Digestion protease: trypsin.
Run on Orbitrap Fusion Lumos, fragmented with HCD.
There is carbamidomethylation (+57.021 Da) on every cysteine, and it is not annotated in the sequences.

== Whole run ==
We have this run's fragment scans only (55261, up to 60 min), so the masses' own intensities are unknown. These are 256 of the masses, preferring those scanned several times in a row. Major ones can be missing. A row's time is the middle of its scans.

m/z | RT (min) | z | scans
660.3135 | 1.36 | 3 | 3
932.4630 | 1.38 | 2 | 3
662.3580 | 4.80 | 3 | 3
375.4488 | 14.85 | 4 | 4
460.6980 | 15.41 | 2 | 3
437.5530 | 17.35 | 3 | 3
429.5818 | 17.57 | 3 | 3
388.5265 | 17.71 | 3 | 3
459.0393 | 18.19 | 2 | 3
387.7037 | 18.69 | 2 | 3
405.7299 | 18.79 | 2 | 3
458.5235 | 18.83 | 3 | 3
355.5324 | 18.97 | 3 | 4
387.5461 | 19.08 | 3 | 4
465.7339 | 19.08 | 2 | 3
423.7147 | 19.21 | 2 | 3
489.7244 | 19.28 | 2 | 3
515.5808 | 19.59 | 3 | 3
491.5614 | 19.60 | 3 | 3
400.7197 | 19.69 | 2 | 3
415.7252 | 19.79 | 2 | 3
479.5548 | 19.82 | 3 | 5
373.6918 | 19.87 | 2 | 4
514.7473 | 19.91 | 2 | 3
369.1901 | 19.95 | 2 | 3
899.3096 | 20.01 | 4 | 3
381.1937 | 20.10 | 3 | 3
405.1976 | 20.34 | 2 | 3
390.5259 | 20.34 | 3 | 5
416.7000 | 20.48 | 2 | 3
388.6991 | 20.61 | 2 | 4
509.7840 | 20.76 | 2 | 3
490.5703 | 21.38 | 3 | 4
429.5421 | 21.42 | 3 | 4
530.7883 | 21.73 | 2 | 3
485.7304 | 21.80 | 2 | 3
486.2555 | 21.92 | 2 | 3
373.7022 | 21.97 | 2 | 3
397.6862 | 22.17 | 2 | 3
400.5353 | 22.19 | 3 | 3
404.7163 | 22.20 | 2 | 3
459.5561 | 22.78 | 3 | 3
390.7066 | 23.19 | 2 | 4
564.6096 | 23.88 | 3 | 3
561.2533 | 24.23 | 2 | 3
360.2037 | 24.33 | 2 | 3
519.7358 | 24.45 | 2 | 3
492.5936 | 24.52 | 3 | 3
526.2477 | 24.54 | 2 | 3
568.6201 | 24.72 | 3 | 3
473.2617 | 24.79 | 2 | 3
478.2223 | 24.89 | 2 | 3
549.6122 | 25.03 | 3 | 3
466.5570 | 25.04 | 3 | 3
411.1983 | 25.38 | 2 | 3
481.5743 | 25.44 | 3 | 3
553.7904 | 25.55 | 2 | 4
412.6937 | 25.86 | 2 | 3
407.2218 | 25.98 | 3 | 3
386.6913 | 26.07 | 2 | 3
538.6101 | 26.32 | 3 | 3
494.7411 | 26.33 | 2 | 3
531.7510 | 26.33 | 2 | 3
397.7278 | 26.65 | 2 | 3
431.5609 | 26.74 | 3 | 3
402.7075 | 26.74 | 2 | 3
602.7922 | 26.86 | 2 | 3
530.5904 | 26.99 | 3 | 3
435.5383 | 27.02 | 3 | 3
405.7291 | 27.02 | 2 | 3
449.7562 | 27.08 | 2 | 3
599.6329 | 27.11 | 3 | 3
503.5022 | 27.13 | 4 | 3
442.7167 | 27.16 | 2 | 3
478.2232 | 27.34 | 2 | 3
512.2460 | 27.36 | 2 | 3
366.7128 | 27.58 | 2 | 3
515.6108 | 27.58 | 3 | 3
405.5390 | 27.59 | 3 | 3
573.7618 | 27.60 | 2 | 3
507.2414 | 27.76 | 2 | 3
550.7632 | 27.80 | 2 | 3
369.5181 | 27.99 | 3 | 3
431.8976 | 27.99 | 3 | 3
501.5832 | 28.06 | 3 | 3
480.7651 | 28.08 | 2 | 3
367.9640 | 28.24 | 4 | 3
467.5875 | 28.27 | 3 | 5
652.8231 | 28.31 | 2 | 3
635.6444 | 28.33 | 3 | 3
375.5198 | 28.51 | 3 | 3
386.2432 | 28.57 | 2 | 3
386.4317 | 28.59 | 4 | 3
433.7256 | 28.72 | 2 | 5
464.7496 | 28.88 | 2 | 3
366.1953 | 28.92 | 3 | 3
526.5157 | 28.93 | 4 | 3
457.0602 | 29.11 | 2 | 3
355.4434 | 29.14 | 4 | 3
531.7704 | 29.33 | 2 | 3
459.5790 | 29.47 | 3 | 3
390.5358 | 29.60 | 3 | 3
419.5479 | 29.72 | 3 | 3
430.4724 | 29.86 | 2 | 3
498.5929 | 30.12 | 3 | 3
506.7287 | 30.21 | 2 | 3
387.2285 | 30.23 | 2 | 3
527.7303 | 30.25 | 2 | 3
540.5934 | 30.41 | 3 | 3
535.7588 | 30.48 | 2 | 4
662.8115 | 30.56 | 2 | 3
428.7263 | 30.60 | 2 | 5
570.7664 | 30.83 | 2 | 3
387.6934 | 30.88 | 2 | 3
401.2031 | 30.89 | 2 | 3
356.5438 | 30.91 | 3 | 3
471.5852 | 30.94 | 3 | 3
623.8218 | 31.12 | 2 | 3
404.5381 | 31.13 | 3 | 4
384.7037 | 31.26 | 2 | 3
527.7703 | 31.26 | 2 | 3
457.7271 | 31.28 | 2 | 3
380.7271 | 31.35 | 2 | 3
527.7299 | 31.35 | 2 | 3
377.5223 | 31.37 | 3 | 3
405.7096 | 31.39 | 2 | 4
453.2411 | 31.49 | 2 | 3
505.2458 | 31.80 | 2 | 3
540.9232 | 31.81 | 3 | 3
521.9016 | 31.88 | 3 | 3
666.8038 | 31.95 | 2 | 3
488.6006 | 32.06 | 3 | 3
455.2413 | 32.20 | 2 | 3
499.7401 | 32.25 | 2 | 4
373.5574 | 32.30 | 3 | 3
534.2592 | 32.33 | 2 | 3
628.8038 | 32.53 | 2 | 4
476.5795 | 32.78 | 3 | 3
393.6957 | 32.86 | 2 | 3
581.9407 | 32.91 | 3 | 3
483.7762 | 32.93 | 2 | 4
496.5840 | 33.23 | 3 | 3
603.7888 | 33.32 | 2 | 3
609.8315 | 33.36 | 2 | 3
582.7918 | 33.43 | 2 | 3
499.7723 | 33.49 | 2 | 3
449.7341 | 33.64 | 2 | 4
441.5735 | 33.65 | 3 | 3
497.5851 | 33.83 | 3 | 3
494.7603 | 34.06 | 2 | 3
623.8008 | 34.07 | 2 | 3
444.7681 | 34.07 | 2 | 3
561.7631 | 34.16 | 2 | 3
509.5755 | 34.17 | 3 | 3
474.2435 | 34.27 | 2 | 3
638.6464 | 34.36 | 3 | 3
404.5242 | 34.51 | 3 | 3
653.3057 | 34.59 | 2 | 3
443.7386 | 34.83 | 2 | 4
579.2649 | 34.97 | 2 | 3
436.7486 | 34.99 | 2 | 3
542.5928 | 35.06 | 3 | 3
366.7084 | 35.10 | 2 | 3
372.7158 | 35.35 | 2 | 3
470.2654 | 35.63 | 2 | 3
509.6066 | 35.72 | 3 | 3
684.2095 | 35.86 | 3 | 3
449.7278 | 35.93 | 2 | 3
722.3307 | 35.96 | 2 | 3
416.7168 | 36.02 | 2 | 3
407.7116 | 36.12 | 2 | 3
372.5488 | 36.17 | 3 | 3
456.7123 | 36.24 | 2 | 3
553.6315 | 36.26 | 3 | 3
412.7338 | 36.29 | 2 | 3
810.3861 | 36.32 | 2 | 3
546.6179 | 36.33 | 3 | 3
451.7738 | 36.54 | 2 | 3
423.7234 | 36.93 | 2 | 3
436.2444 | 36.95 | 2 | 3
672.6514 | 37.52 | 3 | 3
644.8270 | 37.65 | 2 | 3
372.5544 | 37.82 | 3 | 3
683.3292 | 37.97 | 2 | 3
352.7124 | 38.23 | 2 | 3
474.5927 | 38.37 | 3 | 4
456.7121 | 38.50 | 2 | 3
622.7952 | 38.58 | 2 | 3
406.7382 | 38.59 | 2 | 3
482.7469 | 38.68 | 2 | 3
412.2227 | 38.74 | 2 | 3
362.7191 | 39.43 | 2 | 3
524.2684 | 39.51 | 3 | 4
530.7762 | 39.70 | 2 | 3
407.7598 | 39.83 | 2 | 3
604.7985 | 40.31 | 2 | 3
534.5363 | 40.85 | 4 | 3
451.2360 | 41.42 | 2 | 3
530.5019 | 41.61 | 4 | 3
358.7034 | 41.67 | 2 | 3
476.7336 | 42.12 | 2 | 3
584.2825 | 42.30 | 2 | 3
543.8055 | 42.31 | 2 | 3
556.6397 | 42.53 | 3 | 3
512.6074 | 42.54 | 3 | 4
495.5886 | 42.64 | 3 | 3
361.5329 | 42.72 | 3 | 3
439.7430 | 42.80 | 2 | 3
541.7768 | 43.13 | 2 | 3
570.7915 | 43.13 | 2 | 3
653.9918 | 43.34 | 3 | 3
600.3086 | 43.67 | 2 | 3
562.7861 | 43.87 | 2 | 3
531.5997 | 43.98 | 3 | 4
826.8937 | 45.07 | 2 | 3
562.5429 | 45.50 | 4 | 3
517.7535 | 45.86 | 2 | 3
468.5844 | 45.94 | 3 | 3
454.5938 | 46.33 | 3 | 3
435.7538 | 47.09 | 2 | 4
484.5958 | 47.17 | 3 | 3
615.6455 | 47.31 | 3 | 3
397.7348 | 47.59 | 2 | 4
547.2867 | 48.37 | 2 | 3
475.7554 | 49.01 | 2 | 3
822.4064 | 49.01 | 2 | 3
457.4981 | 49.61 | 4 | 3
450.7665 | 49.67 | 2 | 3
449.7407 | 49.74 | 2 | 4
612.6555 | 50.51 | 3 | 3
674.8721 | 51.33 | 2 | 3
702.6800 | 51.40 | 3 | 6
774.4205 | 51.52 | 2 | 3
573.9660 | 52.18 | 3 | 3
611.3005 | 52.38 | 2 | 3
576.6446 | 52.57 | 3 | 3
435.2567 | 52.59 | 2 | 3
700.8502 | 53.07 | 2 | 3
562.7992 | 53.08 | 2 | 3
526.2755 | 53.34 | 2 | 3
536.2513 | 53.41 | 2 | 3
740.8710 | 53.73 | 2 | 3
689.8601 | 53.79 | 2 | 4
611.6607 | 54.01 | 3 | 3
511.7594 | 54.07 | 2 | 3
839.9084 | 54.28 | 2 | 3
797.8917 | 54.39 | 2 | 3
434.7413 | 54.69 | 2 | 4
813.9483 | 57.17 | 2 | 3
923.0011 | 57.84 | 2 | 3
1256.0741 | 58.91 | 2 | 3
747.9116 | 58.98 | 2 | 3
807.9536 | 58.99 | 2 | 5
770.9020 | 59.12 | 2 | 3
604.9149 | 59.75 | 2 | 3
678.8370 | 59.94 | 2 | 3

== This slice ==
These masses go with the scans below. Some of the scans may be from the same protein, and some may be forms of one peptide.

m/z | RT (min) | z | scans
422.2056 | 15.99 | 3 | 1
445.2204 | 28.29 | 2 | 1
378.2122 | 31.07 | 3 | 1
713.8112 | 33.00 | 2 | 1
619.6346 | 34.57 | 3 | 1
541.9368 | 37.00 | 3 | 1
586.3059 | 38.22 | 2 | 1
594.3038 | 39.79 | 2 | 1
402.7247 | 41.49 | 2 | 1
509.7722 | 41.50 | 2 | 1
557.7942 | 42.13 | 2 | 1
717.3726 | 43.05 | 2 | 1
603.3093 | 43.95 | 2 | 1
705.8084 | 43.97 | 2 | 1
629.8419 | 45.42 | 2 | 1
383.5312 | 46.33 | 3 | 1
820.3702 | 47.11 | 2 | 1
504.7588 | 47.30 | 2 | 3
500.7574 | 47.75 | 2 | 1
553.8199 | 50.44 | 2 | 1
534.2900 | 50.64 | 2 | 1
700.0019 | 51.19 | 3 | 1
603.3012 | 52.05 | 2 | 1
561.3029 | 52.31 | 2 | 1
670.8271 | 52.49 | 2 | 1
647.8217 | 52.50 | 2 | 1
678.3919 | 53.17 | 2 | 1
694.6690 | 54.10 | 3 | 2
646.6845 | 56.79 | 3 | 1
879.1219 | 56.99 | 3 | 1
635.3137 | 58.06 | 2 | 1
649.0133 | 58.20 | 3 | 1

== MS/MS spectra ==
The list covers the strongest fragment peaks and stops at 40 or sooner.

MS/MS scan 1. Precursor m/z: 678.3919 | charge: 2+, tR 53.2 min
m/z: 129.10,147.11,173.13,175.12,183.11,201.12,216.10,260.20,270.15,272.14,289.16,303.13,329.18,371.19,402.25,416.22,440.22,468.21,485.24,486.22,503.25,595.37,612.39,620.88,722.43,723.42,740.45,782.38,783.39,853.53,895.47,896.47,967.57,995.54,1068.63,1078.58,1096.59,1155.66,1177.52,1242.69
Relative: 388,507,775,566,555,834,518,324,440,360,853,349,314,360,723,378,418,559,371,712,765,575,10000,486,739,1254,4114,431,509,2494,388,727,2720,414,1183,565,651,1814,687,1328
Ranked matches: {"ISSTNLQPIINR": "very high"}
Fragment matches:
m/z 173.13: a(2)
m/z 175.12: y(1)
m/z 183.11: b(2)-H2O
m/z 201.12: b(2)
m/z 216.10: int TN
m/z 270.15: b(3)-H2O
m/z 272.14: y(2)-NH3
m/z 289.16: y(2)
m/z 303.13: int STN
m/z 329.18: int TNL
m/z 371.19: b(4)-H2O
m/z 402.25: y(3)
m/z 416.22: int STNL
m/z 485.24: b(5)-H2O
m/z 486.22: b(5)-NH3
m/z 503.25: b(5)
m/z 595.37: y(5)-NH3
m/z 612.39: y(5)
m/z 723.42: y(6)-NH3
m/z 740.45: y(6)
m/z 853.53: y(7)
m/z 967.57: y(8)
m/z 1068.63: y(9)
m/z 1155.66: y(10)
m/z 1242.69: y(11)

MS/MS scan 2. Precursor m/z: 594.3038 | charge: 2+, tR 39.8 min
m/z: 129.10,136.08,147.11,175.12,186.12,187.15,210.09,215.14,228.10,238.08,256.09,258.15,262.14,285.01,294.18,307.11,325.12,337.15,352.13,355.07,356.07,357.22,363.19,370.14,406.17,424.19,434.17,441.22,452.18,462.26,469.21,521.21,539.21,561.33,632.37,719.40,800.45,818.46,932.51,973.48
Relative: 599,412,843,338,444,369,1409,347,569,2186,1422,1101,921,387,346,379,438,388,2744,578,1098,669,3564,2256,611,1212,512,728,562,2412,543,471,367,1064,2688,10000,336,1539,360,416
Ranked matches: {"D[-18.0106]GTNVSAVVTDK": "moderate", "DGT[-18.0106]NVSAVVTDK": "very low"}
These differ only in where the modification sits.
Fragment matches, taking the likeliest candidate:
m/z 129.10: y(1)-H2O
m/z 147.11: y(1)
m/z 228.10: a(3)
m/z 238.08: b(3)-H2O
m/z 256.09: b(3)
m/z 258.15: int VSA
m/z 262.14: y(2)
m/z 352.13: b(4)-H2O
m/z 357.22: int VSAV
m/z 363.19: y(3)
m/z 370.14: b(4)
m/z 441.22: a(5)
m/z 452.18: b(5)-NH3
m/z 462.26: y(4)
m/z 469.21: b(5)
m/z 539.21: b(6)-NH3
m/z 561.33: y(5)
m/z 632.37: y(6)
m/z 719.40: y(7)
m/z 800.45: y(8)-H2O
m/z 818.46: y(8)
m/z 932.51: y(9)

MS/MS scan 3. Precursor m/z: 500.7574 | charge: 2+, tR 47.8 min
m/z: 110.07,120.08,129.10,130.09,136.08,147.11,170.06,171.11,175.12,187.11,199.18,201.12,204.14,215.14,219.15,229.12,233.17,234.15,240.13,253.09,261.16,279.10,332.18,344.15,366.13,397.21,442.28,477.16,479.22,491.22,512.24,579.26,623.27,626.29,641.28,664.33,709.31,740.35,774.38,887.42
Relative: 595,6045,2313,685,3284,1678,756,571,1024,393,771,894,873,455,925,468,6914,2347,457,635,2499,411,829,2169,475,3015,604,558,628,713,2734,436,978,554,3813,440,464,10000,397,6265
Ranked matches: {"IFVEDYSK": "very high"}
Fragment matches:
m/z 120.08: F immonium
m/z 129.10: y(1)-H2O
m/z 130.09: y(1)-NH3
m/z 136.08: Y immonium
m/z 147.11: y(1)
m/z 201.12: int VE-CO
m/z 229.12: int VE
m/z 233.17: a(2)
m/z 234.15: y(2)
m/z 261.16: b(2)
m/z 279.10: int DY
m/z 344.15: int VED
m/z 366.13: int DYS
m/z 397.21: y(3)
m/z 491.22: int FVED
m/z 512.24: y(4)
m/z 623.27: y(5)-H2O
m/z 641.28: y(5)
m/z 740.35: y(6)
m/z 887.42: y(7)

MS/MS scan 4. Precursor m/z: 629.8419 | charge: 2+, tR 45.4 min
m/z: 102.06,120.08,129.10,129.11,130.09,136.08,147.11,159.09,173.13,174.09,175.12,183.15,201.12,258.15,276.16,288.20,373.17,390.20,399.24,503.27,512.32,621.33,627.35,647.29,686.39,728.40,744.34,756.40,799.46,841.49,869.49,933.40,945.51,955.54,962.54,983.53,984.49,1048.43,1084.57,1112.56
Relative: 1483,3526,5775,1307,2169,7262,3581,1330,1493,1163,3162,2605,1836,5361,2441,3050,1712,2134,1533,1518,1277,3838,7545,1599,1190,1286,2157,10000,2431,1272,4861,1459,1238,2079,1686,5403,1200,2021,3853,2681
Ranked matches: {"RLEIDELNQ[+0.9840]K": "very high"}
Fragment matches:
m/z 102.06: E immonium
m/z 129.10: y(1)-H2O
m/z 129.11: a(1)
m/z 130.09: y(1)-NH3
m/z 147.11: y(1)
m/z 258.15: y(2)-H2O
m/z 276.16: y(2)
m/z 373.17: y(3)-NH3
m/z 390.20: y(3)
m/z 399.24: b(3)
m/z 503.27: y(4)
m/z 512.32: b(4)
m/z 621.33: p-NH3(2+)
m/z 627.35: b(5)
m/z 728.40: a(6)
m/z 756.40: b(6)
m/z 841.49: a(7)
m/z 869.49: b(7)
m/z 983.53: b(8)
m/z 1084.57: y(9)-H2O
m/z 1112.56: b(9)

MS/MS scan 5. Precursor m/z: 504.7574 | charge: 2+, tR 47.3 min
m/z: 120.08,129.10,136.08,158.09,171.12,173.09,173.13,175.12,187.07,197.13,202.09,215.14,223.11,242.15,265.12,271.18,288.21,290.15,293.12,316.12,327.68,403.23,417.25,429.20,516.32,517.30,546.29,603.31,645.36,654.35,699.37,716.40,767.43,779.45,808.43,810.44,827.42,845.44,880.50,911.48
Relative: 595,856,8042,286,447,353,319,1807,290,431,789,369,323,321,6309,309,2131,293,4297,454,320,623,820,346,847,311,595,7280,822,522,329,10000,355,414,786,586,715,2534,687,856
Ranked matches: {"YEIGEEIR": "very high"}
Fragment matches:
m/z 136.08: Y immonium
m/z 158.09: y(1)-NH3
m/z 171.12: int IG
m/z 175.12: y(1)
m/z 187.07: int GE
m/z 265.12: a(2)
m/z 271.18: y(2)-NH3
m/z 288.21: y(2)
m/z 293.12: b(2)
m/z 316.12: int GEE
m/z 417.25: y(3)
m/z 429.20: int EIGE
m/z 546.29: y(4)
m/z 603.31: y(5)
m/z 699.37: y(6)-NH3
m/z 716.40: y(6)
m/z 845.44: y(7)

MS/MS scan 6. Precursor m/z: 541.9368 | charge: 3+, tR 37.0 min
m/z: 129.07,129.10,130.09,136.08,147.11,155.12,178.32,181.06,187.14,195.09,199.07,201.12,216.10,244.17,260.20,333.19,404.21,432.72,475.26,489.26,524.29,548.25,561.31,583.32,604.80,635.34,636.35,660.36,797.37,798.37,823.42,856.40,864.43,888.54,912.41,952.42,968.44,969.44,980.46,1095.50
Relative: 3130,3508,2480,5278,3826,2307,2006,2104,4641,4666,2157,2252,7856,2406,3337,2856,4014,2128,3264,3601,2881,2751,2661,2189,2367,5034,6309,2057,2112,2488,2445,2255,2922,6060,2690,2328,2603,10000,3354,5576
Ranked matches: {"SQVTIDYSDQKN[+0.9840]PK": "low", "SQVTIDYSDQ[+0.9840]KNPK": "low"}
These differ only in where the modification sits.
Fragment matches, taking the likeliest candidate:
m/z 129.10: y(1)-H2O
m/z 130.09: y(1)-NH3
m/z 136.08: Y immonium
m/z 147.11: y(1)
m/z 199.07: b(2)-NH3
m/z 216.10: b(2)
m/z 244.17: y(2)
m/z 548.25: y(9)(2+)
m/z 604.80: y(10)(2+)
m/z 980.46: y(8)
m/z 1095.50: y(9)

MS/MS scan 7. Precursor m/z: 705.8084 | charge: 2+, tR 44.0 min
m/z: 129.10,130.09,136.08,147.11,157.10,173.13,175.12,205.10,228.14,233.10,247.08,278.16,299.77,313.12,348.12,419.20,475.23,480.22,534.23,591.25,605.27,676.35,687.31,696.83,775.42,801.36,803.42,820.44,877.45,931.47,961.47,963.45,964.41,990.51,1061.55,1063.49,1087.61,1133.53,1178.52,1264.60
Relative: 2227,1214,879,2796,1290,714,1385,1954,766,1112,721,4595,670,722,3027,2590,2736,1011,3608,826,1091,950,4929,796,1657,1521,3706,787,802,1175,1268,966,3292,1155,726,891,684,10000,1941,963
Ranked matches: {"TMDVYNPDGQDR": "very high"}
Fragment matches:
m/z 136.08: Y immonium
m/z 175.12: y(1)
m/z 205.10: a(2)
m/z 233.10: b(2)
m/z 348.12: b(3)
m/z 475.23: y(4)
m/z 687.31: y(6)
m/z 801.36: y(7)
m/z 964.41: y(8)
m/z 1063.49: y(9)
m/z 1178.52: y(10)

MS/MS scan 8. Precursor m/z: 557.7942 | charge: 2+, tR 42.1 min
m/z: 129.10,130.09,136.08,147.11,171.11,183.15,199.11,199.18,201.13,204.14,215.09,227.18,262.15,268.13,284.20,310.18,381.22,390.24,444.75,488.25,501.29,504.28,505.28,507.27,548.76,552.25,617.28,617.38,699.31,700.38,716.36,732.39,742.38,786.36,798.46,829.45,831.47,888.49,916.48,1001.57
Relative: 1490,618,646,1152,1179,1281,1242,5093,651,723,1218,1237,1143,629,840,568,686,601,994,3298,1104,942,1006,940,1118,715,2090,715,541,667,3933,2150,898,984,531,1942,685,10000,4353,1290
Ranked matches: {"TPSLVEPQ[+0.9840]SR": "very high"}
Fragment matches:
m/z 171.11: a(2)
m/z 199.11: b(2)
m/z 262.15: y(2)
m/z 268.13: b(3)-H2O
m/z 381.22: b(4)-H2O
m/z 488.25: y(4)
m/z 507.27: y(9)(2+)
m/z 716.36: y(6)
m/z 829.45: y(7)
m/z 916.48: y(8)

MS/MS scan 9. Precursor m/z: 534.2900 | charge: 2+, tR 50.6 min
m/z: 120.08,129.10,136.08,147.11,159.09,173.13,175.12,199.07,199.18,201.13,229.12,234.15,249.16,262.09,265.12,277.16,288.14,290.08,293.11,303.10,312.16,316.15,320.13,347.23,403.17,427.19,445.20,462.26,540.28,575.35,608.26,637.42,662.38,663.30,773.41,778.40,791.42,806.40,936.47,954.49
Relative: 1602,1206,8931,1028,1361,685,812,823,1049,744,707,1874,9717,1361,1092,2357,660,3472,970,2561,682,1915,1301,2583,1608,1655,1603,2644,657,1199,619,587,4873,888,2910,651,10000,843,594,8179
Ranked matches: {"IYESIDLSK": "very high"}
Fragment matches:
m/z 129.10: y(1)-H2O
m/z 136.08: Y immonium
m/z 147.11: y(1)
m/z 173.13: int SI-CO
m/z 201.13: int SI
m/z 229.12: int ID
m/z 234.15: y(2)
m/z 249.16: a(2)
m/z 265.12: int YE-CO
m/z 277.16: b(2)
m/z 293.11: int YE
m/z 316.15: int SID
m/z 347.23: y(3)
m/z 445.20: int ESID
m/z 462.26: y(4)
m/z 575.35: y(5)
m/z 662.38: y(6)
m/z 773.41: y(7)-H2O
m/z 791.42: y(7)
m/z 936.47: y(8)-H2O
m/z 954.49: y(8)

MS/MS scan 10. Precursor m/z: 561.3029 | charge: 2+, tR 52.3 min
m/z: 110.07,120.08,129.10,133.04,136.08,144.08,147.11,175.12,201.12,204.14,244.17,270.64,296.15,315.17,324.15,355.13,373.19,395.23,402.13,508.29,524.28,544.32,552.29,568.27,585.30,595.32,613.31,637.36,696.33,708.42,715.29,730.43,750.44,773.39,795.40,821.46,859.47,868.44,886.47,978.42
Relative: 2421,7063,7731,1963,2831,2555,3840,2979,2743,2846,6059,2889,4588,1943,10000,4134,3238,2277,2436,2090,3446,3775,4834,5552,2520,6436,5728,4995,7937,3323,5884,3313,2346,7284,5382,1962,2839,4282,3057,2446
Ranked matches: {"QDQIIETFK": "very high"}
Fragment matches:
m/z 120.08: F immonium
m/z 129.10: y(1)-H2O
m/z 147.11: y(1)
m/z 355.13: b(3)-NH3
m/z 395.23: y(3)
m/z 524.28: y(4)
m/z 552.29: p-H2O(2+)
m/z 637.36: y(5)
m/z 750.44: y(6)

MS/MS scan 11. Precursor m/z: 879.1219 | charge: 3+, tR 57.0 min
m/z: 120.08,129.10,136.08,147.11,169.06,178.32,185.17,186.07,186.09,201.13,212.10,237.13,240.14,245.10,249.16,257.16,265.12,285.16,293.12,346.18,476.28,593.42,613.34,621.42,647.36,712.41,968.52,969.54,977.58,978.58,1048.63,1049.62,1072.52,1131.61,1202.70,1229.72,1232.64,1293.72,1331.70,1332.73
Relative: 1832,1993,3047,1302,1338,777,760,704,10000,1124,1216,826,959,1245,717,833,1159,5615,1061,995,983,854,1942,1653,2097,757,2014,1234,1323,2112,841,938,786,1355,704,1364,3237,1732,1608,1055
Ranked matches: {"ANVIYEGDDLTLVTYGAQVHDTIK": "high"}
Fragment matches:
m/z 129.10: y(1)-H2O
m/z 136.08: Y immonium
m/z 147.11: y(1)
m/z 169.06: b(2)-NH3
m/z 186.09: b(2)
m/z 201.13: int VT
m/z 237.13: int TY-CO
m/z 257.16: a(3)
m/z 265.12: int TY
m/z 285.16: b(3)
m/z 293.12: int YE
m/z 712.41: y(6)
m/z 968.52: y(9)
m/z 1232.64: y(11)
m/z 1331.70: y(12)

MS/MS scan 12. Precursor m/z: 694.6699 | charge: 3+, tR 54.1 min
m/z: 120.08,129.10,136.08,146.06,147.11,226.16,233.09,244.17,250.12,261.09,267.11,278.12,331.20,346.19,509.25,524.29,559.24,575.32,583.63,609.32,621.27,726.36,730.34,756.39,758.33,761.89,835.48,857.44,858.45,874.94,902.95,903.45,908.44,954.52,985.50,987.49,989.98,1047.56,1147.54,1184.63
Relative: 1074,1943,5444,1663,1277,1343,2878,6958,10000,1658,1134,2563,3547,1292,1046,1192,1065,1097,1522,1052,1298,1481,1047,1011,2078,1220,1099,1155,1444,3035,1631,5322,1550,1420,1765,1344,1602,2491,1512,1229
Ranked matches: {"NYGPEAHEHPDFIMLSPK": "high"}
Fragment matches:
m/z 120.08: F immonium
m/z 129.10: y(1)-H2O
m/z 136.08: Y immonium
m/z 147.11: y(1)
m/z 226.16: y(2)-H2O
m/z 244.17: y(2)
m/z 250.12: a(2)
m/z 261.09: b(2)-NH3
m/z 267.11: int HE
m/z 278.12: b(2)
m/z 331.20: y(3)
m/z 524.29: y(9)(2+)
m/z 575.32: y(5)
m/z 835.48: y(7)
m/z 902.95: y(16)(2+)
m/z 1047.56: y(9)
m/z 1184.63: y(10)

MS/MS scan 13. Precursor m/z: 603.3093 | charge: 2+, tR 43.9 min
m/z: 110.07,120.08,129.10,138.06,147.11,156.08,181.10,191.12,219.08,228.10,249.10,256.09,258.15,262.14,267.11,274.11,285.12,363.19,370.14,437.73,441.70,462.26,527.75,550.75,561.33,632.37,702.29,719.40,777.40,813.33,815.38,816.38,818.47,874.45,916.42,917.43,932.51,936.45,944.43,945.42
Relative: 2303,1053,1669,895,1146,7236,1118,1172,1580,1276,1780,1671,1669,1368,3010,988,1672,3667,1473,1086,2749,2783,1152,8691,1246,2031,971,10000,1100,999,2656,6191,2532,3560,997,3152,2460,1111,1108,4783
Ranked matches: {"DGTNVSAVVTDK": "very high"}
Fragment matches:
m/z 129.10: y(1)-H2O
m/z 147.11: y(1)
m/z 256.09: b(3)-H2O
m/z 258.15: int VSA
m/z 262.14: y(2)
m/z 274.11: b(3)
m/z 363.19: y(3)
m/z 370.14: b(4)-H2O
m/z 462.26: y(4)
m/z 561.33: y(5)
m/z 632.37: y(6)
m/z 719.40: y(7)
m/z 818.47: y(8)
m/z 932.51: y(9)

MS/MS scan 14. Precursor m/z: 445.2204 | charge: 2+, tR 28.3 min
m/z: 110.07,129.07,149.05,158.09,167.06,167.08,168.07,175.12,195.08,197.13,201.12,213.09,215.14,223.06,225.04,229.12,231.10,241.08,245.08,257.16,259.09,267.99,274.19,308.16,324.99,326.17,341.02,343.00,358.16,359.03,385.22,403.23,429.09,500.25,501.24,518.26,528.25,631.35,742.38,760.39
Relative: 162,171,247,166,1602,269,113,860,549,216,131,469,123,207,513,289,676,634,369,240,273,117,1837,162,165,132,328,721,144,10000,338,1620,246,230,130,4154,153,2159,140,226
Ranked matches: {"EEIDEVR": "very high"}
Fragment matches:
m/z 158.09: y(1)-NH3
m/z 175.12: y(1)
m/z 201.12: int ID-CO
m/z 229.12: int ID
m/z 231.10: a(2)
m/z 241.08: b(2)-H2O
m/z 245.08: int DE
m/z 257.16: y(2)-NH3
m/z 259.09: b(2)
m/z 274.19: y(2)
m/z 358.16: int EID
m/z 385.22: y(3)-H2O
m/z 403.23: y(3)
m/z 500.25: y(4)-H2O
m/z 501.24: y(4)-NH3
m/z 518.26: y(4)
m/z 631.35: y(5)
m/z 742.38: y(6)-H2O
m/z 760.39: y(6)

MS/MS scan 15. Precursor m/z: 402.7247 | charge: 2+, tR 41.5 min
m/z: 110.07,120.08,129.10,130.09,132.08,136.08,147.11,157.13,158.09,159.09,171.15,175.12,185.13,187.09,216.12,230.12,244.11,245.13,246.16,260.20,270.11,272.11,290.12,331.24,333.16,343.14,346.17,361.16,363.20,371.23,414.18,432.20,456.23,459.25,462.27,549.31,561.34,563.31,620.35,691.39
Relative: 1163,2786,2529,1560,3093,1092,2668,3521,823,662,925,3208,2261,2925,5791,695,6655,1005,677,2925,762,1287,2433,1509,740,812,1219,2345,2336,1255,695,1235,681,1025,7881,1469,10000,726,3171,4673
Ranked matches: {"GWVVTSR": "high"}
Fragment matches:
m/z 158.09: y(1)-NH3
m/z 159.09: W immonium
m/z 175.12: y(1)
m/z 216.12: a(2)
m/z 244.11: b(2)
m/z 245.13: y(2)-NH3
m/z 346.17: y(3)-NH3
m/z 363.20: y(3)
m/z 462.27: y(4)
m/z 561.34: y(5)

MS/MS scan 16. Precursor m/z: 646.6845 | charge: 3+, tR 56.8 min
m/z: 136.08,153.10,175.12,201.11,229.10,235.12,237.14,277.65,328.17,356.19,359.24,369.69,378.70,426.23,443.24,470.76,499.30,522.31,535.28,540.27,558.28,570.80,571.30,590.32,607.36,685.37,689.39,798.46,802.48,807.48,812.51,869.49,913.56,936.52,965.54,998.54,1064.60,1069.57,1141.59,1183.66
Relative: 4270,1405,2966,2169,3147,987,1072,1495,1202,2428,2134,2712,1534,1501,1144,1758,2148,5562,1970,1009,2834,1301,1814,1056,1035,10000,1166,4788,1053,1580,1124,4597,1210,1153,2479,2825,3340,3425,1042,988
Ranked matches: {"SPHVHPTLAEALYYAIR": "very high"}
Fragment matches:
m/z 136.08: Y immonium
m/z 175.12: y(1)
m/z 235.12: int PH
m/z 237.14: int HV
m/z 328.17: b(6)(2+)
m/z 359.24: y(3)
m/z 369.69: b(7)-H2O(2+)
m/z 378.70: b(7)(2+)
m/z 426.23: b(8)-H2O(2+)
m/z 470.76: b(9)(2+)
m/z 522.31: y(4)
m/z 535.28: b(10)(2+)
m/z 540.27: b(5)-H2O
m/z 558.28: b(5)
m/z 570.80: b(11)(2+)
m/z 571.30: b(11)(2+)+i
m/z 685.37: y(5)
m/z 798.46: y(6)
m/z 869.49: y(7)
m/z 998.54: y(8)
m/z 1069.57: y(9)

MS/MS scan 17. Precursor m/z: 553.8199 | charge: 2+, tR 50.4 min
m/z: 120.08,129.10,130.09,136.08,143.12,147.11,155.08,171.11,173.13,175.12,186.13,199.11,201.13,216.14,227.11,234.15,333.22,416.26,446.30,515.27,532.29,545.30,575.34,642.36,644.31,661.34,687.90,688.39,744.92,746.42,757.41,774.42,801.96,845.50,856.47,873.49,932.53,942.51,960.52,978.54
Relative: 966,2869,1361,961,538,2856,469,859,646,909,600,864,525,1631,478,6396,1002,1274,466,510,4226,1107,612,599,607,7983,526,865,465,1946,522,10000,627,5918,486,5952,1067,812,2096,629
Ranked matches: {"RIFDELVSK": "very high"}
Fragment matches:
m/z 120.08: F immonium
m/z 129.10: y(1)-H2O
m/z 130.09: y(1)-NH3
m/z 147.11: y(1)
m/z 216.14: y(2)-H2O
m/z 234.15: y(2)
m/z 333.22: y(3)
m/z 446.30: y(4)
m/z 515.27: b(4)-NH3
m/z 532.29: b(4)
m/z 545.30: p-NH3(2+)
m/z 575.34: y(5)
m/z 644.31: b(5)-NH3
m/z 661.34: b(5)
m/z 746.42: a(6)
m/z 774.42: b(6)
m/z 845.50: a(7)
m/z 856.47: b(7)-NH3
m/z 873.49: b(7)
m/z 942.51: b(8)-H2O
m/z 960.52: b(8)

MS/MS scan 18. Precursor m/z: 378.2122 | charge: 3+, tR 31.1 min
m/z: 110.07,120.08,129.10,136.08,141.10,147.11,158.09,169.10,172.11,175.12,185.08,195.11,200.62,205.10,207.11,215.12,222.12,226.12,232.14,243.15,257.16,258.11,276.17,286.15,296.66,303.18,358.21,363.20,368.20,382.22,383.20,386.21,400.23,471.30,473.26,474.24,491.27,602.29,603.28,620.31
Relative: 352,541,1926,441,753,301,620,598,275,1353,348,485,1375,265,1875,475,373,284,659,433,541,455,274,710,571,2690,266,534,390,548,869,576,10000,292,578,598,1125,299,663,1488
Ranked matches: {"SFKQEIPAGR": "very high"}
Fragment matches:
m/z 120.08: F immonium
m/z 141.10: int PA-CO
m/z 158.09: y(1)-NH3
m/z 169.10: int PA
m/z 175.12: y(1)
m/z 200.62: y(4)(2+)
m/z 207.11: a(2)
m/z 215.12: y(2)-NH3
m/z 226.12: int PAG
m/z 232.14: y(2)
m/z 257.16: y(5)(2+)
m/z 258.11: int QE
m/z 276.17: int FK
m/z 286.15: y(3)-NH3
m/z 303.18: y(3)
m/z 363.20: b(3)
m/z 368.20: int KQE-H2O
m/z 382.22: y(4)-H2O
m/z 383.20: y(4)-NH3
m/z 386.21: int KQE
m/z 400.23: y(4)
m/z 473.26: b(4)-H2O
m/z 474.24: b(4)-NH3
m/z 491.27: b(4)
m/z 603.28: b(5)-NH3
m/z 620.31: b(5)

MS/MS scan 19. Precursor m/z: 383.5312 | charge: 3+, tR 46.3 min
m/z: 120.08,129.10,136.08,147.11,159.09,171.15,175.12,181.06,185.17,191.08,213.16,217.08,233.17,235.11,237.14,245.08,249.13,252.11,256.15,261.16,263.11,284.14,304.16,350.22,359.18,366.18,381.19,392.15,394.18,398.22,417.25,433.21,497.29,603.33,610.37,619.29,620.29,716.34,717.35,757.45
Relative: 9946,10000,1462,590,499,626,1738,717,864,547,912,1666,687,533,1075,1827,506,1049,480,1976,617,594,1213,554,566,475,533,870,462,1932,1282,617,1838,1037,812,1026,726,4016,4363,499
Ranked matches: {"FDEFIVHNK": "very high"}
Fragment matches:
m/z 120.08: F immonium
m/z 129.10: y(1)-H2O
m/z 147.11: y(1)
m/z 235.11: a(2)
m/z 261.16: y(2)
m/z 263.11: b(2)
m/z 350.22: int IVH
m/z 381.19: y(3)-NH3
m/z 392.15: b(3)
m/z 398.22: y(3)
m/z 497.29: y(4)
m/z 610.37: y(5)
m/z 757.45: y(6)

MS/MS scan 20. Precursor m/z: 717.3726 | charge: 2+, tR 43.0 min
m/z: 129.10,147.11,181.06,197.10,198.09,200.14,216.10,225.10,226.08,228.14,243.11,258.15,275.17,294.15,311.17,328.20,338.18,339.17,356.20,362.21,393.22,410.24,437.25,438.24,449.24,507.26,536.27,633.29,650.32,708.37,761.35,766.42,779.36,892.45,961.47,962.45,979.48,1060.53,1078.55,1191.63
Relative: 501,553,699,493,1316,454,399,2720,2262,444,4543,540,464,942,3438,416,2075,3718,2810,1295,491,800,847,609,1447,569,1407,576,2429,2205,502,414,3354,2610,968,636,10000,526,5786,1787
Ranked matches: {"QNIVSLENSSSQK": "very high"}
Fragment matches:
m/z 129.10: y(1)-H2O
m/z 147.11: y(1)
m/z 198.09: int SQ-H2O
m/z 200.14: int NI-CO
m/z 216.10: int SQ
m/z 225.10: b(2)-H2O
m/z 226.08: b(2)-NH3
m/z 228.14: int NI
m/z 243.11: b(2)
m/z 258.15: y(2)-NH3
m/z 275.17: y(2)
m/z 328.20: a(3)
m/z 338.18: b(3)-H2O
m/z 339.17: b(3)-NH3
m/z 356.20: b(3)
m/z 362.21: y(3)
m/z 437.25: b(4)-H2O
m/z 438.24: b(4)-NH3
m/z 449.24: y(4)
m/z 536.27: y(5)
m/z 633.29: y(6)-NH3
m/z 650.32: y(6)
m/z 708.37: p-H2O(2+)
m/z 761.35: y(7)-H2O
m/z 766.42: b(7)-H2O
m/z 779.36: y(7)
m/z 892.45: y(8)
m/z 961.47: y(9)-H2O
m/z 962.45: y(9)-NH3
m/z 979.48: y(9)
m/z 1060.53: y(10)-H2O
m/z 1078.55: y(10)
m/z 1191.63: y(11)

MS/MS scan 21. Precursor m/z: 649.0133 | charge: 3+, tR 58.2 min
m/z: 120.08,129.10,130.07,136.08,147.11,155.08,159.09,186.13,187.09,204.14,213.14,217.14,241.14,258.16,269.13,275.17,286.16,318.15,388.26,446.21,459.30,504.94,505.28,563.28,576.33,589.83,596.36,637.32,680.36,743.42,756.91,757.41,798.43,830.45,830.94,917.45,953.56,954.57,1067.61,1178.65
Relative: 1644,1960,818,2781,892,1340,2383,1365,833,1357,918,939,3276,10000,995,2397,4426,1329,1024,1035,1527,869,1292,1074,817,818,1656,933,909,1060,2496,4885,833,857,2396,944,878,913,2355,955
Ranked matches: {"WVFPGYQGGPLFHAIAGK": "very high"}
Fragment matches:
m/z 120.08: F immonium
m/z 129.10: y(1)-H2O
m/z 136.08: Y immonium
m/z 147.11: y(1)
m/z 155.08: int PG
m/z 159.09: W immonium
m/z 204.14: y(2)
m/z 258.16: a(2)
m/z 275.17: y(3)
m/z 286.16: b(2)
m/z 318.15: int PGY
m/z 388.26: y(4)
m/z 446.21: int PGYQ
m/z 459.30: y(5)
m/z 504.94: y(15)(3+)
m/z 505.28: y(15)(3+)+i
m/z 589.83: y(12)-NH3(2+)
m/z 596.36: y(6)
m/z 743.42: y(7)
m/z 756.91: y(15)(2+)
m/z 830.45: y(16)(2+)
m/z 953.56: y(9)
m/z 954.57: y(9)+i
m/z 1067.61: y(11)
m/z 1178.65: y(12)-NH3

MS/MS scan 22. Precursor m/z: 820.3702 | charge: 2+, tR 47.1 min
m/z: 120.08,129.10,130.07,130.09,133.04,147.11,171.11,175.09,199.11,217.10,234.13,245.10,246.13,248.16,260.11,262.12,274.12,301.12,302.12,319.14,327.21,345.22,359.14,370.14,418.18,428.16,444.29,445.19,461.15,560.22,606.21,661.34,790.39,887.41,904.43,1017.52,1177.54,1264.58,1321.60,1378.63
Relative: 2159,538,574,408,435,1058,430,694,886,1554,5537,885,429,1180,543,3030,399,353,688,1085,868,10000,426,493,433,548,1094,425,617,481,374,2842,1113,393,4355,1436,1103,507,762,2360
Ranked matches: {"NFGGSCINEGCVPTK": "very high"}
Fragment matches:
m/z 120.08: F immonium
m/z 129.10: y(1)-H2O
m/z 130.09: y(1)-NH3
m/z 133.04: C(cam) immonium
m/z 147.11: y(1)
m/z 171.11: int PT-CO
m/z 199.11: int PT
m/z 234.13: a(2)
m/z 245.10: b(2)-NH3
m/z 248.16: y(2)
m/z 262.12: b(2)
m/z 274.12: int CI
m/z 301.12: int NEG
m/z 302.12: b(3)-NH3
m/z 319.14: b(3)
m/z 327.21: y(3)-H2O
m/z 345.22: y(3)
m/z 359.14: b(4)-NH3
m/z 444.29: y(4)
m/z 445.19: b(5)-H2O
m/z 461.15: int NEGC
m/z 606.21: b(6)-NH3
m/z 661.34: y(6)
m/z 790.39: y(7)
m/z 887.41: y(8)-NH3
m/z 904.43: y(8)
m/z 1017.52: y(9)
m/z 1177.54: y(10)
m/z 1264.58: y(11)
m/z 1321.60: y(12)
m/z 1378.63: y(13)

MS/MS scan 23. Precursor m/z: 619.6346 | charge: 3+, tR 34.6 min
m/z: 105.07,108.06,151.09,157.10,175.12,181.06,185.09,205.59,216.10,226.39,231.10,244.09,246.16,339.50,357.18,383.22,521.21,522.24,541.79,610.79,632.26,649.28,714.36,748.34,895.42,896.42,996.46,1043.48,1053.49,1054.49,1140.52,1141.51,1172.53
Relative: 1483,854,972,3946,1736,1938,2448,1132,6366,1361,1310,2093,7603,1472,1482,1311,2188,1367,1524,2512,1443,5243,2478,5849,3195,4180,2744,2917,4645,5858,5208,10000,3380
Ranked matches: {"SQINEIENSQTTEHAR": "high"}
Fragment matches:
m/z 175.12: y(1)
m/z 216.10: b(2)
m/z 246.16: y(2)
m/z 357.18: int INE
m/z 383.22: y(3)
m/z 522.24: y(9)(2+)
m/z 714.36: y(6)
m/z 1043.48: y(9)
m/z 1172.53: y(10)

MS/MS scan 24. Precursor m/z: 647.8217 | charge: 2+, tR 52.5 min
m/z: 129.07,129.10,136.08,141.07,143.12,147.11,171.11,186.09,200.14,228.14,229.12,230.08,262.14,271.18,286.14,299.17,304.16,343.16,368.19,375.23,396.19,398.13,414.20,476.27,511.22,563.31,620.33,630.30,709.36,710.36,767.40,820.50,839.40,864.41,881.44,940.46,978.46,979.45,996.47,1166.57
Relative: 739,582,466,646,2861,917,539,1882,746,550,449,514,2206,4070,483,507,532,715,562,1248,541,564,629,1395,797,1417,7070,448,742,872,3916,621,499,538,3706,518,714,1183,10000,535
Ranked matches: {"AGGIDNFGSTLDK": "very high"}
Fragment matches:
m/z 129.07: b(2)
m/z 129.10: y(1)-H2O
m/z 143.12: int GI-CO
m/z 147.11: y(1)
m/z 171.11: int GI
m/z 186.09: b(3)
m/z 228.14: int GGI
m/z 229.12: int ID
m/z 230.08: int DN
m/z 262.14: y(2)
m/z 271.18: a(4)
m/z 286.14: int GID
m/z 299.17: b(4)
m/z 343.16: int IDN
m/z 375.23: y(3)
m/z 396.19: b(5)-H2O
m/z 414.20: b(5)
m/z 476.27: y(4)
m/z 511.22: b(6)-NH3
m/z 563.31: y(5)
m/z 620.33: y(6)
m/z 767.40: y(7)
m/z 864.41: y(8)-NH3
m/z 881.44: y(8)
m/z 978.46: y(9)-H2O
m/z 979.45: y(9)-NH3
m/z 996.47: y(9)
m/z 1166.57: y(11)

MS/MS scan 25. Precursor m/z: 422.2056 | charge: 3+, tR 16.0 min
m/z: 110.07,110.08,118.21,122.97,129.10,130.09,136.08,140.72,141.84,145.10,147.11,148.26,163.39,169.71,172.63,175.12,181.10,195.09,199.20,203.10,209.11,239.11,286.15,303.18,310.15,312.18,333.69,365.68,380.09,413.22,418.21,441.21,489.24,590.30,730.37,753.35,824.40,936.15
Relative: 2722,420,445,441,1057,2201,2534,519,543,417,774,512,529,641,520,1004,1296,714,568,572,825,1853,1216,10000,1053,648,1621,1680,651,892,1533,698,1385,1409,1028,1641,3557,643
Ranked matches: {"TTTHAYTADQR": "very high"}
Fragment matches:
m/z 110.07: H immonium
m/z 136.08: Y immonium
m/z 175.12: y(1)
m/z 203.10: b(2)
m/z 209.11: int HA
m/z 239.11: int TH
m/z 286.15: y(2)-NH3
m/z 303.18: y(2)
m/z 310.15: int THA
m/z 413.22: a(4)
m/z 418.21: y(3)
m/z 441.21: b(4)
m/z 489.24: y(4)
m/z 590.30: y(5)
m/z 753.35: y(6)
m/z 824.40: y(7)

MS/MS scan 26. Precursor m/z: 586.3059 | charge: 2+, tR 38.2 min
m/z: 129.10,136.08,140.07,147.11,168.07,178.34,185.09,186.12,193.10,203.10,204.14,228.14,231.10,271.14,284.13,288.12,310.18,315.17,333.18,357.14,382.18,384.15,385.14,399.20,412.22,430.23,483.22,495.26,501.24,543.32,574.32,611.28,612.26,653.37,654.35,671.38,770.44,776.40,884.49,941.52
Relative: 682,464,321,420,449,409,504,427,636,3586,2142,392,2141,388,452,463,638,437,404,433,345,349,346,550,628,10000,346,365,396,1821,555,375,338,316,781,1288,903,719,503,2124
Ranked matches: {"TEGNVQIPEGK": "very high"}
Fragment matches:
m/z 129.10: y(1)-H2O
m/z 147.11: y(1)
m/z 186.12: y(2)-H2O
m/z 203.10: a(2)
m/z 204.14: y(2)
m/z 228.14: int VQ
m/z 231.10: b(2)
m/z 271.14: int GNV
m/z 284.13: int PEG
m/z 288.12: b(3)
m/z 315.17: y(3)-H2O
m/z 333.18: y(3)
m/z 384.15: b(4)-H2O
m/z 385.14: b(4)-NH3
m/z 399.20: int GNVQ
m/z 412.22: y(4)-H2O
m/z 430.23: y(4)
m/z 483.22: b(5)-H2O
m/z 501.24: b(5)
m/z 543.32: y(5)
m/z 611.28: b(6)-H2O
m/z 612.26: b(6)-NH3
m/z 653.37: y(6)-H2O
m/z 654.35: y(6)-NH3
m/z 671.38: y(6)
m/z 770.44: y(7)
m/z 884.49: y(8)
m/z 941.52: y(9)

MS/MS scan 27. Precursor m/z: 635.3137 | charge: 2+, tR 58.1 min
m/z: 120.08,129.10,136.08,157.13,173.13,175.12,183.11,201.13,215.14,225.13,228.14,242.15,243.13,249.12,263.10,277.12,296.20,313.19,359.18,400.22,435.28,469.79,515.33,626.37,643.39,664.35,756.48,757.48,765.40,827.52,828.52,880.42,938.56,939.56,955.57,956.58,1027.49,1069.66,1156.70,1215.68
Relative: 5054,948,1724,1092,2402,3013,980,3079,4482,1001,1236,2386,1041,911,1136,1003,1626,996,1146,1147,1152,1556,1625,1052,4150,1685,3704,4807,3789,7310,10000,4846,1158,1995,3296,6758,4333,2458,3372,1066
Ranked matches: {"ELFDTNDIFR": "very high"}
Fragment matches:
m/z 120.08: F immonium
m/z 175.12: y(1)
m/z 215.14: a(2)
m/z 225.13: b(2)-H2O
m/z 243.13: b(2)
m/z 435.28: y(3)
m/z 664.35: y(5)
m/z 765.40: y(6)
m/z 880.42: y(7)
m/z 1027.49: y(8)

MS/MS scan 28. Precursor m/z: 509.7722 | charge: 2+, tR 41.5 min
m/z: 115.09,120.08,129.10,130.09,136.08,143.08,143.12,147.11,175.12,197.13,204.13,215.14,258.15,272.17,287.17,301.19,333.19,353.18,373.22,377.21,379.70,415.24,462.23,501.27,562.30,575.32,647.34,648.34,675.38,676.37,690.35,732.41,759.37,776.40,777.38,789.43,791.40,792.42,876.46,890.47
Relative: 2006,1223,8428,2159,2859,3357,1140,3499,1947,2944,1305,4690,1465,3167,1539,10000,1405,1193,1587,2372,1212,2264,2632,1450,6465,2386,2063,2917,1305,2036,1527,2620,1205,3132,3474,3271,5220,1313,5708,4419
Ranked matches: {"AASGGIFNPGK": "very high"}
Fragment matches:
m/z 115.09: a(2)
m/z 120.08: F immonium
m/z 129.10: y(1)-H2O
m/z 130.09: y(1)-NH3
m/z 143.08: b(2)
m/z 147.11: y(1)
m/z 204.13: y(2)
m/z 301.19: y(3)
m/z 415.24: y(4)
m/z 562.30: y(5)
m/z 675.38: y(6)
m/z 732.41: y(7)
m/z 789.43: y(8)
m/z 876.46: y(9)

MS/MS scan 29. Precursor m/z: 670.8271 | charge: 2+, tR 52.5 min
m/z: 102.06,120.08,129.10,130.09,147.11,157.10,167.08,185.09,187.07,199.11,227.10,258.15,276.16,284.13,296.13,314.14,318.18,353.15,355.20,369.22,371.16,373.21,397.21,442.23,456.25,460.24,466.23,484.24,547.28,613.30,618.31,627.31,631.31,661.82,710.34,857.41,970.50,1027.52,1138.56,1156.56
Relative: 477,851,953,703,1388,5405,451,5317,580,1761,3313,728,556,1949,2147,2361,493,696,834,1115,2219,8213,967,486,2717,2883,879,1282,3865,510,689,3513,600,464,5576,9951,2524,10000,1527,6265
Ranked matches: {"SPEGLFYSSPEK": "very high"}
Fragment matches:
m/z 102.06: E immonium
m/z 120.08: F immonium
m/z 129.10: y(1)-H2O
m/z 130.09: y(1)-NH3
m/z 147.11: y(1)
m/z 157.10: a(2)
m/z 167.08: b(2)-H2O
m/z 185.09: b(2)
m/z 187.07: int EG
m/z 199.11: int PE-CO
m/z 227.10: int PE
m/z 258.15: y(2)-H2O
m/z 276.16: y(2)
m/z 284.13: int PEG
m/z 296.13: b(3)-H2O
m/z 314.14: b(3)
m/z 318.18: int GLF
m/z 353.15: b(4)-H2O
m/z 355.20: y(3)-H2O
m/z 371.16: b(4)
m/z 373.21: y(3)
m/z 397.21: int PEGL
m/z 442.23: y(4)-H2O
m/z 456.25: a(5)
m/z 460.24: y(4)
m/z 466.23: b(5)-H2O
m/z 484.24: b(5)
m/z 547.28: y(5)
m/z 613.30: b(6)-H2O
m/z 618.31: y(11)-H2O(2+)
m/z 627.31: y(11)(2+)
m/z 631.31: b(6)
m/z 661.82: p-H2O(2+)
m/z 710.34: y(6)
m/z 857.41: y(7)
m/z 970.50: y(8)
m/z 1027.52: y(9)
m/z 1138.56: y(10)-H2O
m/z 1156.56: y(10)

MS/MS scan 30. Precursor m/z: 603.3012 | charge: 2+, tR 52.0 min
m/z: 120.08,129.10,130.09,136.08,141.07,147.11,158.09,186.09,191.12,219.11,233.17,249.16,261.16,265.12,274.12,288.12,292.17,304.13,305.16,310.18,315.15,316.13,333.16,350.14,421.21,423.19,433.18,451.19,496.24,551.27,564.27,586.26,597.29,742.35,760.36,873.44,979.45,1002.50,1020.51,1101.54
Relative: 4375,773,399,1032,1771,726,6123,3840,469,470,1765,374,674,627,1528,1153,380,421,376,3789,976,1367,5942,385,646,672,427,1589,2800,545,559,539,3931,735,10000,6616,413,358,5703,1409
Ranked matches: {"NAFIYTGEYK": "very high"}
Fragment matches:
m/z 120.08: F immonium
m/z 129.10: y(1)-H2O
m/z 130.09: y(1)-NH3
m/z 136.08: Y immonium
m/z 147.11: y(1)
m/z 158.09: a(2)
m/z 186.09: b(2)
m/z 191.12: int AF-CO
m/z 219.11: int AF
m/z 233.17: int FI-CO
m/z 261.16: int FI
m/z 265.12: int YT
m/z 288.12: int TGE
m/z 292.17: y(2)-H2O
m/z 305.16: a(3)
m/z 310.18: y(2)
m/z 315.15: b(3)-H2O
m/z 316.13: b(3)-NH3
m/z 333.16: b(3)
m/z 350.14: int GEY
m/z 421.21: y(3)-H2O
m/z 451.19: int YTGE
m/z 496.24: y(4)
m/z 597.29: y(5)
m/z 742.35: y(6)-H2O
m/z 760.36: y(6)
m/z 873.44: y(7)
m/z 1002.50: y(8)-H2O
m/z 1020.51: y(8)

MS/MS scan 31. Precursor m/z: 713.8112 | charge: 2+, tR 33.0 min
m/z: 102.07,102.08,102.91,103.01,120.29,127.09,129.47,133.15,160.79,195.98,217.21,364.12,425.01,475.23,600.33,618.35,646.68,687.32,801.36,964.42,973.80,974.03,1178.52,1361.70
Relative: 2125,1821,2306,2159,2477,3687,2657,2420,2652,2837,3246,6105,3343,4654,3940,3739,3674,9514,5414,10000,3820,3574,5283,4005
Compared with scan 7, this peptide measures about 16.01 Da heavier. Shared peaks include scan 7's y(4), y(6), y(7), y(8) and y(10).
Ranked matches: {"TM[+15.9949]DVYNPDGQDR": "high"}
Fragment matches:
m/z 364.12: b(3)
m/z 475.23: y(4)
m/z 687.32: y(6)
m/z 801.36: y(7)
m/z 964.42: y(8)
m/z 1178.52: y(10)

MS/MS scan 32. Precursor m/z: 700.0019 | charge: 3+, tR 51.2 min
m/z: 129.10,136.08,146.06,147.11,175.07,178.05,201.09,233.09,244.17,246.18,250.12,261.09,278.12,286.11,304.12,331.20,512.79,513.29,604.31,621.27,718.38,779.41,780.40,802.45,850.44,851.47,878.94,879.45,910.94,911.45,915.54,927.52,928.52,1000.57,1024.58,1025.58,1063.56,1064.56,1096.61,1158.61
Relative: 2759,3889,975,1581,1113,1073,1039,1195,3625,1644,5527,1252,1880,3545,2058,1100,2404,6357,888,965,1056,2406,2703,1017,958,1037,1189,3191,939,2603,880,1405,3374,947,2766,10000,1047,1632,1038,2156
Compared with scan 12, this peptide measures about 16.00 Da heavier. Recurring here: that scan's b(2), y(1), y(2) and y(3). Shifted by that mass, divided by the ion's charge: that scan's y(7) to 851.47, y(9) to 1063.56, y(16)(2+) to 910.94.
Ranked matches: {"NYGPEAHEHPDFIM[+15.9949]LSPK": "high"}
Fragment matches:
m/z 129.10: y(1)-H2O
m/z 136.08: Y immonium
m/z 147.11: y(1)
m/z 244.17: y(2)
m/z 250.12: a(2)
m/z 261.09: b(2)-NH3
m/z 278.12: b(2)
m/z 331.20: y(3)
m/z 851.47: y(7)
m/z 878.94: y(16)-CH4SO(2+)
m/z 910.94: y(16)(2+)
m/z 1063.56: y(9)

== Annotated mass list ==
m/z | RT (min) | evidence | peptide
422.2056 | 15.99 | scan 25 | TTTHAYTADQR
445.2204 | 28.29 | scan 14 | EEIDEVR
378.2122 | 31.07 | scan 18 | SFKQEIPAGR
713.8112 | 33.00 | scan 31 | TM[+15.9949]DVYNPDGQDR
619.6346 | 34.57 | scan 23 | SQINEIENSQTTEHAR
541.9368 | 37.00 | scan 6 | SQVTIDYSDQKN[+0.9840]PK (site uncertain)
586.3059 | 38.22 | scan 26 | TEGNVQIPEGK
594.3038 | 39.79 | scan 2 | D[-18.0106]GTNVSAVVTDK (site uncertain)
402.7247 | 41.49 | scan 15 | GWVVTSR
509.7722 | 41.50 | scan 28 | AASGGIFNPGK
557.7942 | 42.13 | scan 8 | TPSLVEPQ[+0.9840]SR
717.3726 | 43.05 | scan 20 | QNIVSLENSSSQK
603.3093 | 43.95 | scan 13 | DGTNVSAVVTDK
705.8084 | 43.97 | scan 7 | TMDVYNPDGQDR
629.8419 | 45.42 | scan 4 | RLEIDELNQ[+0.9840]K
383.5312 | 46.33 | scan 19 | FDEFIVHNK
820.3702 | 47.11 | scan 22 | NFGGSCINEGCVPTK
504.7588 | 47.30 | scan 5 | YEIGEEIR
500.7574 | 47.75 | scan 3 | IFVEDYSK
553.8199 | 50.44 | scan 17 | RIFDELVSK
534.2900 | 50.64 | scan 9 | IYESIDLSK
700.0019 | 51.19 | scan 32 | NYGPEAHEHPDFIM[+15.9949]LSPK
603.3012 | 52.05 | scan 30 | NAFIYTGEYK
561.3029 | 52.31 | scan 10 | QDQIIETFK
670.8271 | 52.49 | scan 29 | SPEGLFYSSPEK
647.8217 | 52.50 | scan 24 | AGGIDNFGSTLDK
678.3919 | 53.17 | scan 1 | ISSTNLQPIINR
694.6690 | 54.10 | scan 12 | NYGPEAHEHPDFIMLSPK
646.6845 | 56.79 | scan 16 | SPHVHPTLAEALYYAIR
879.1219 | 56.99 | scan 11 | ANVIYEGDDLTLVTYGAQVHDTIK
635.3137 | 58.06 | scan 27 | ELFDTNDIFR
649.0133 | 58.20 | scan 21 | WVFPGYQGGPLFHAIAGK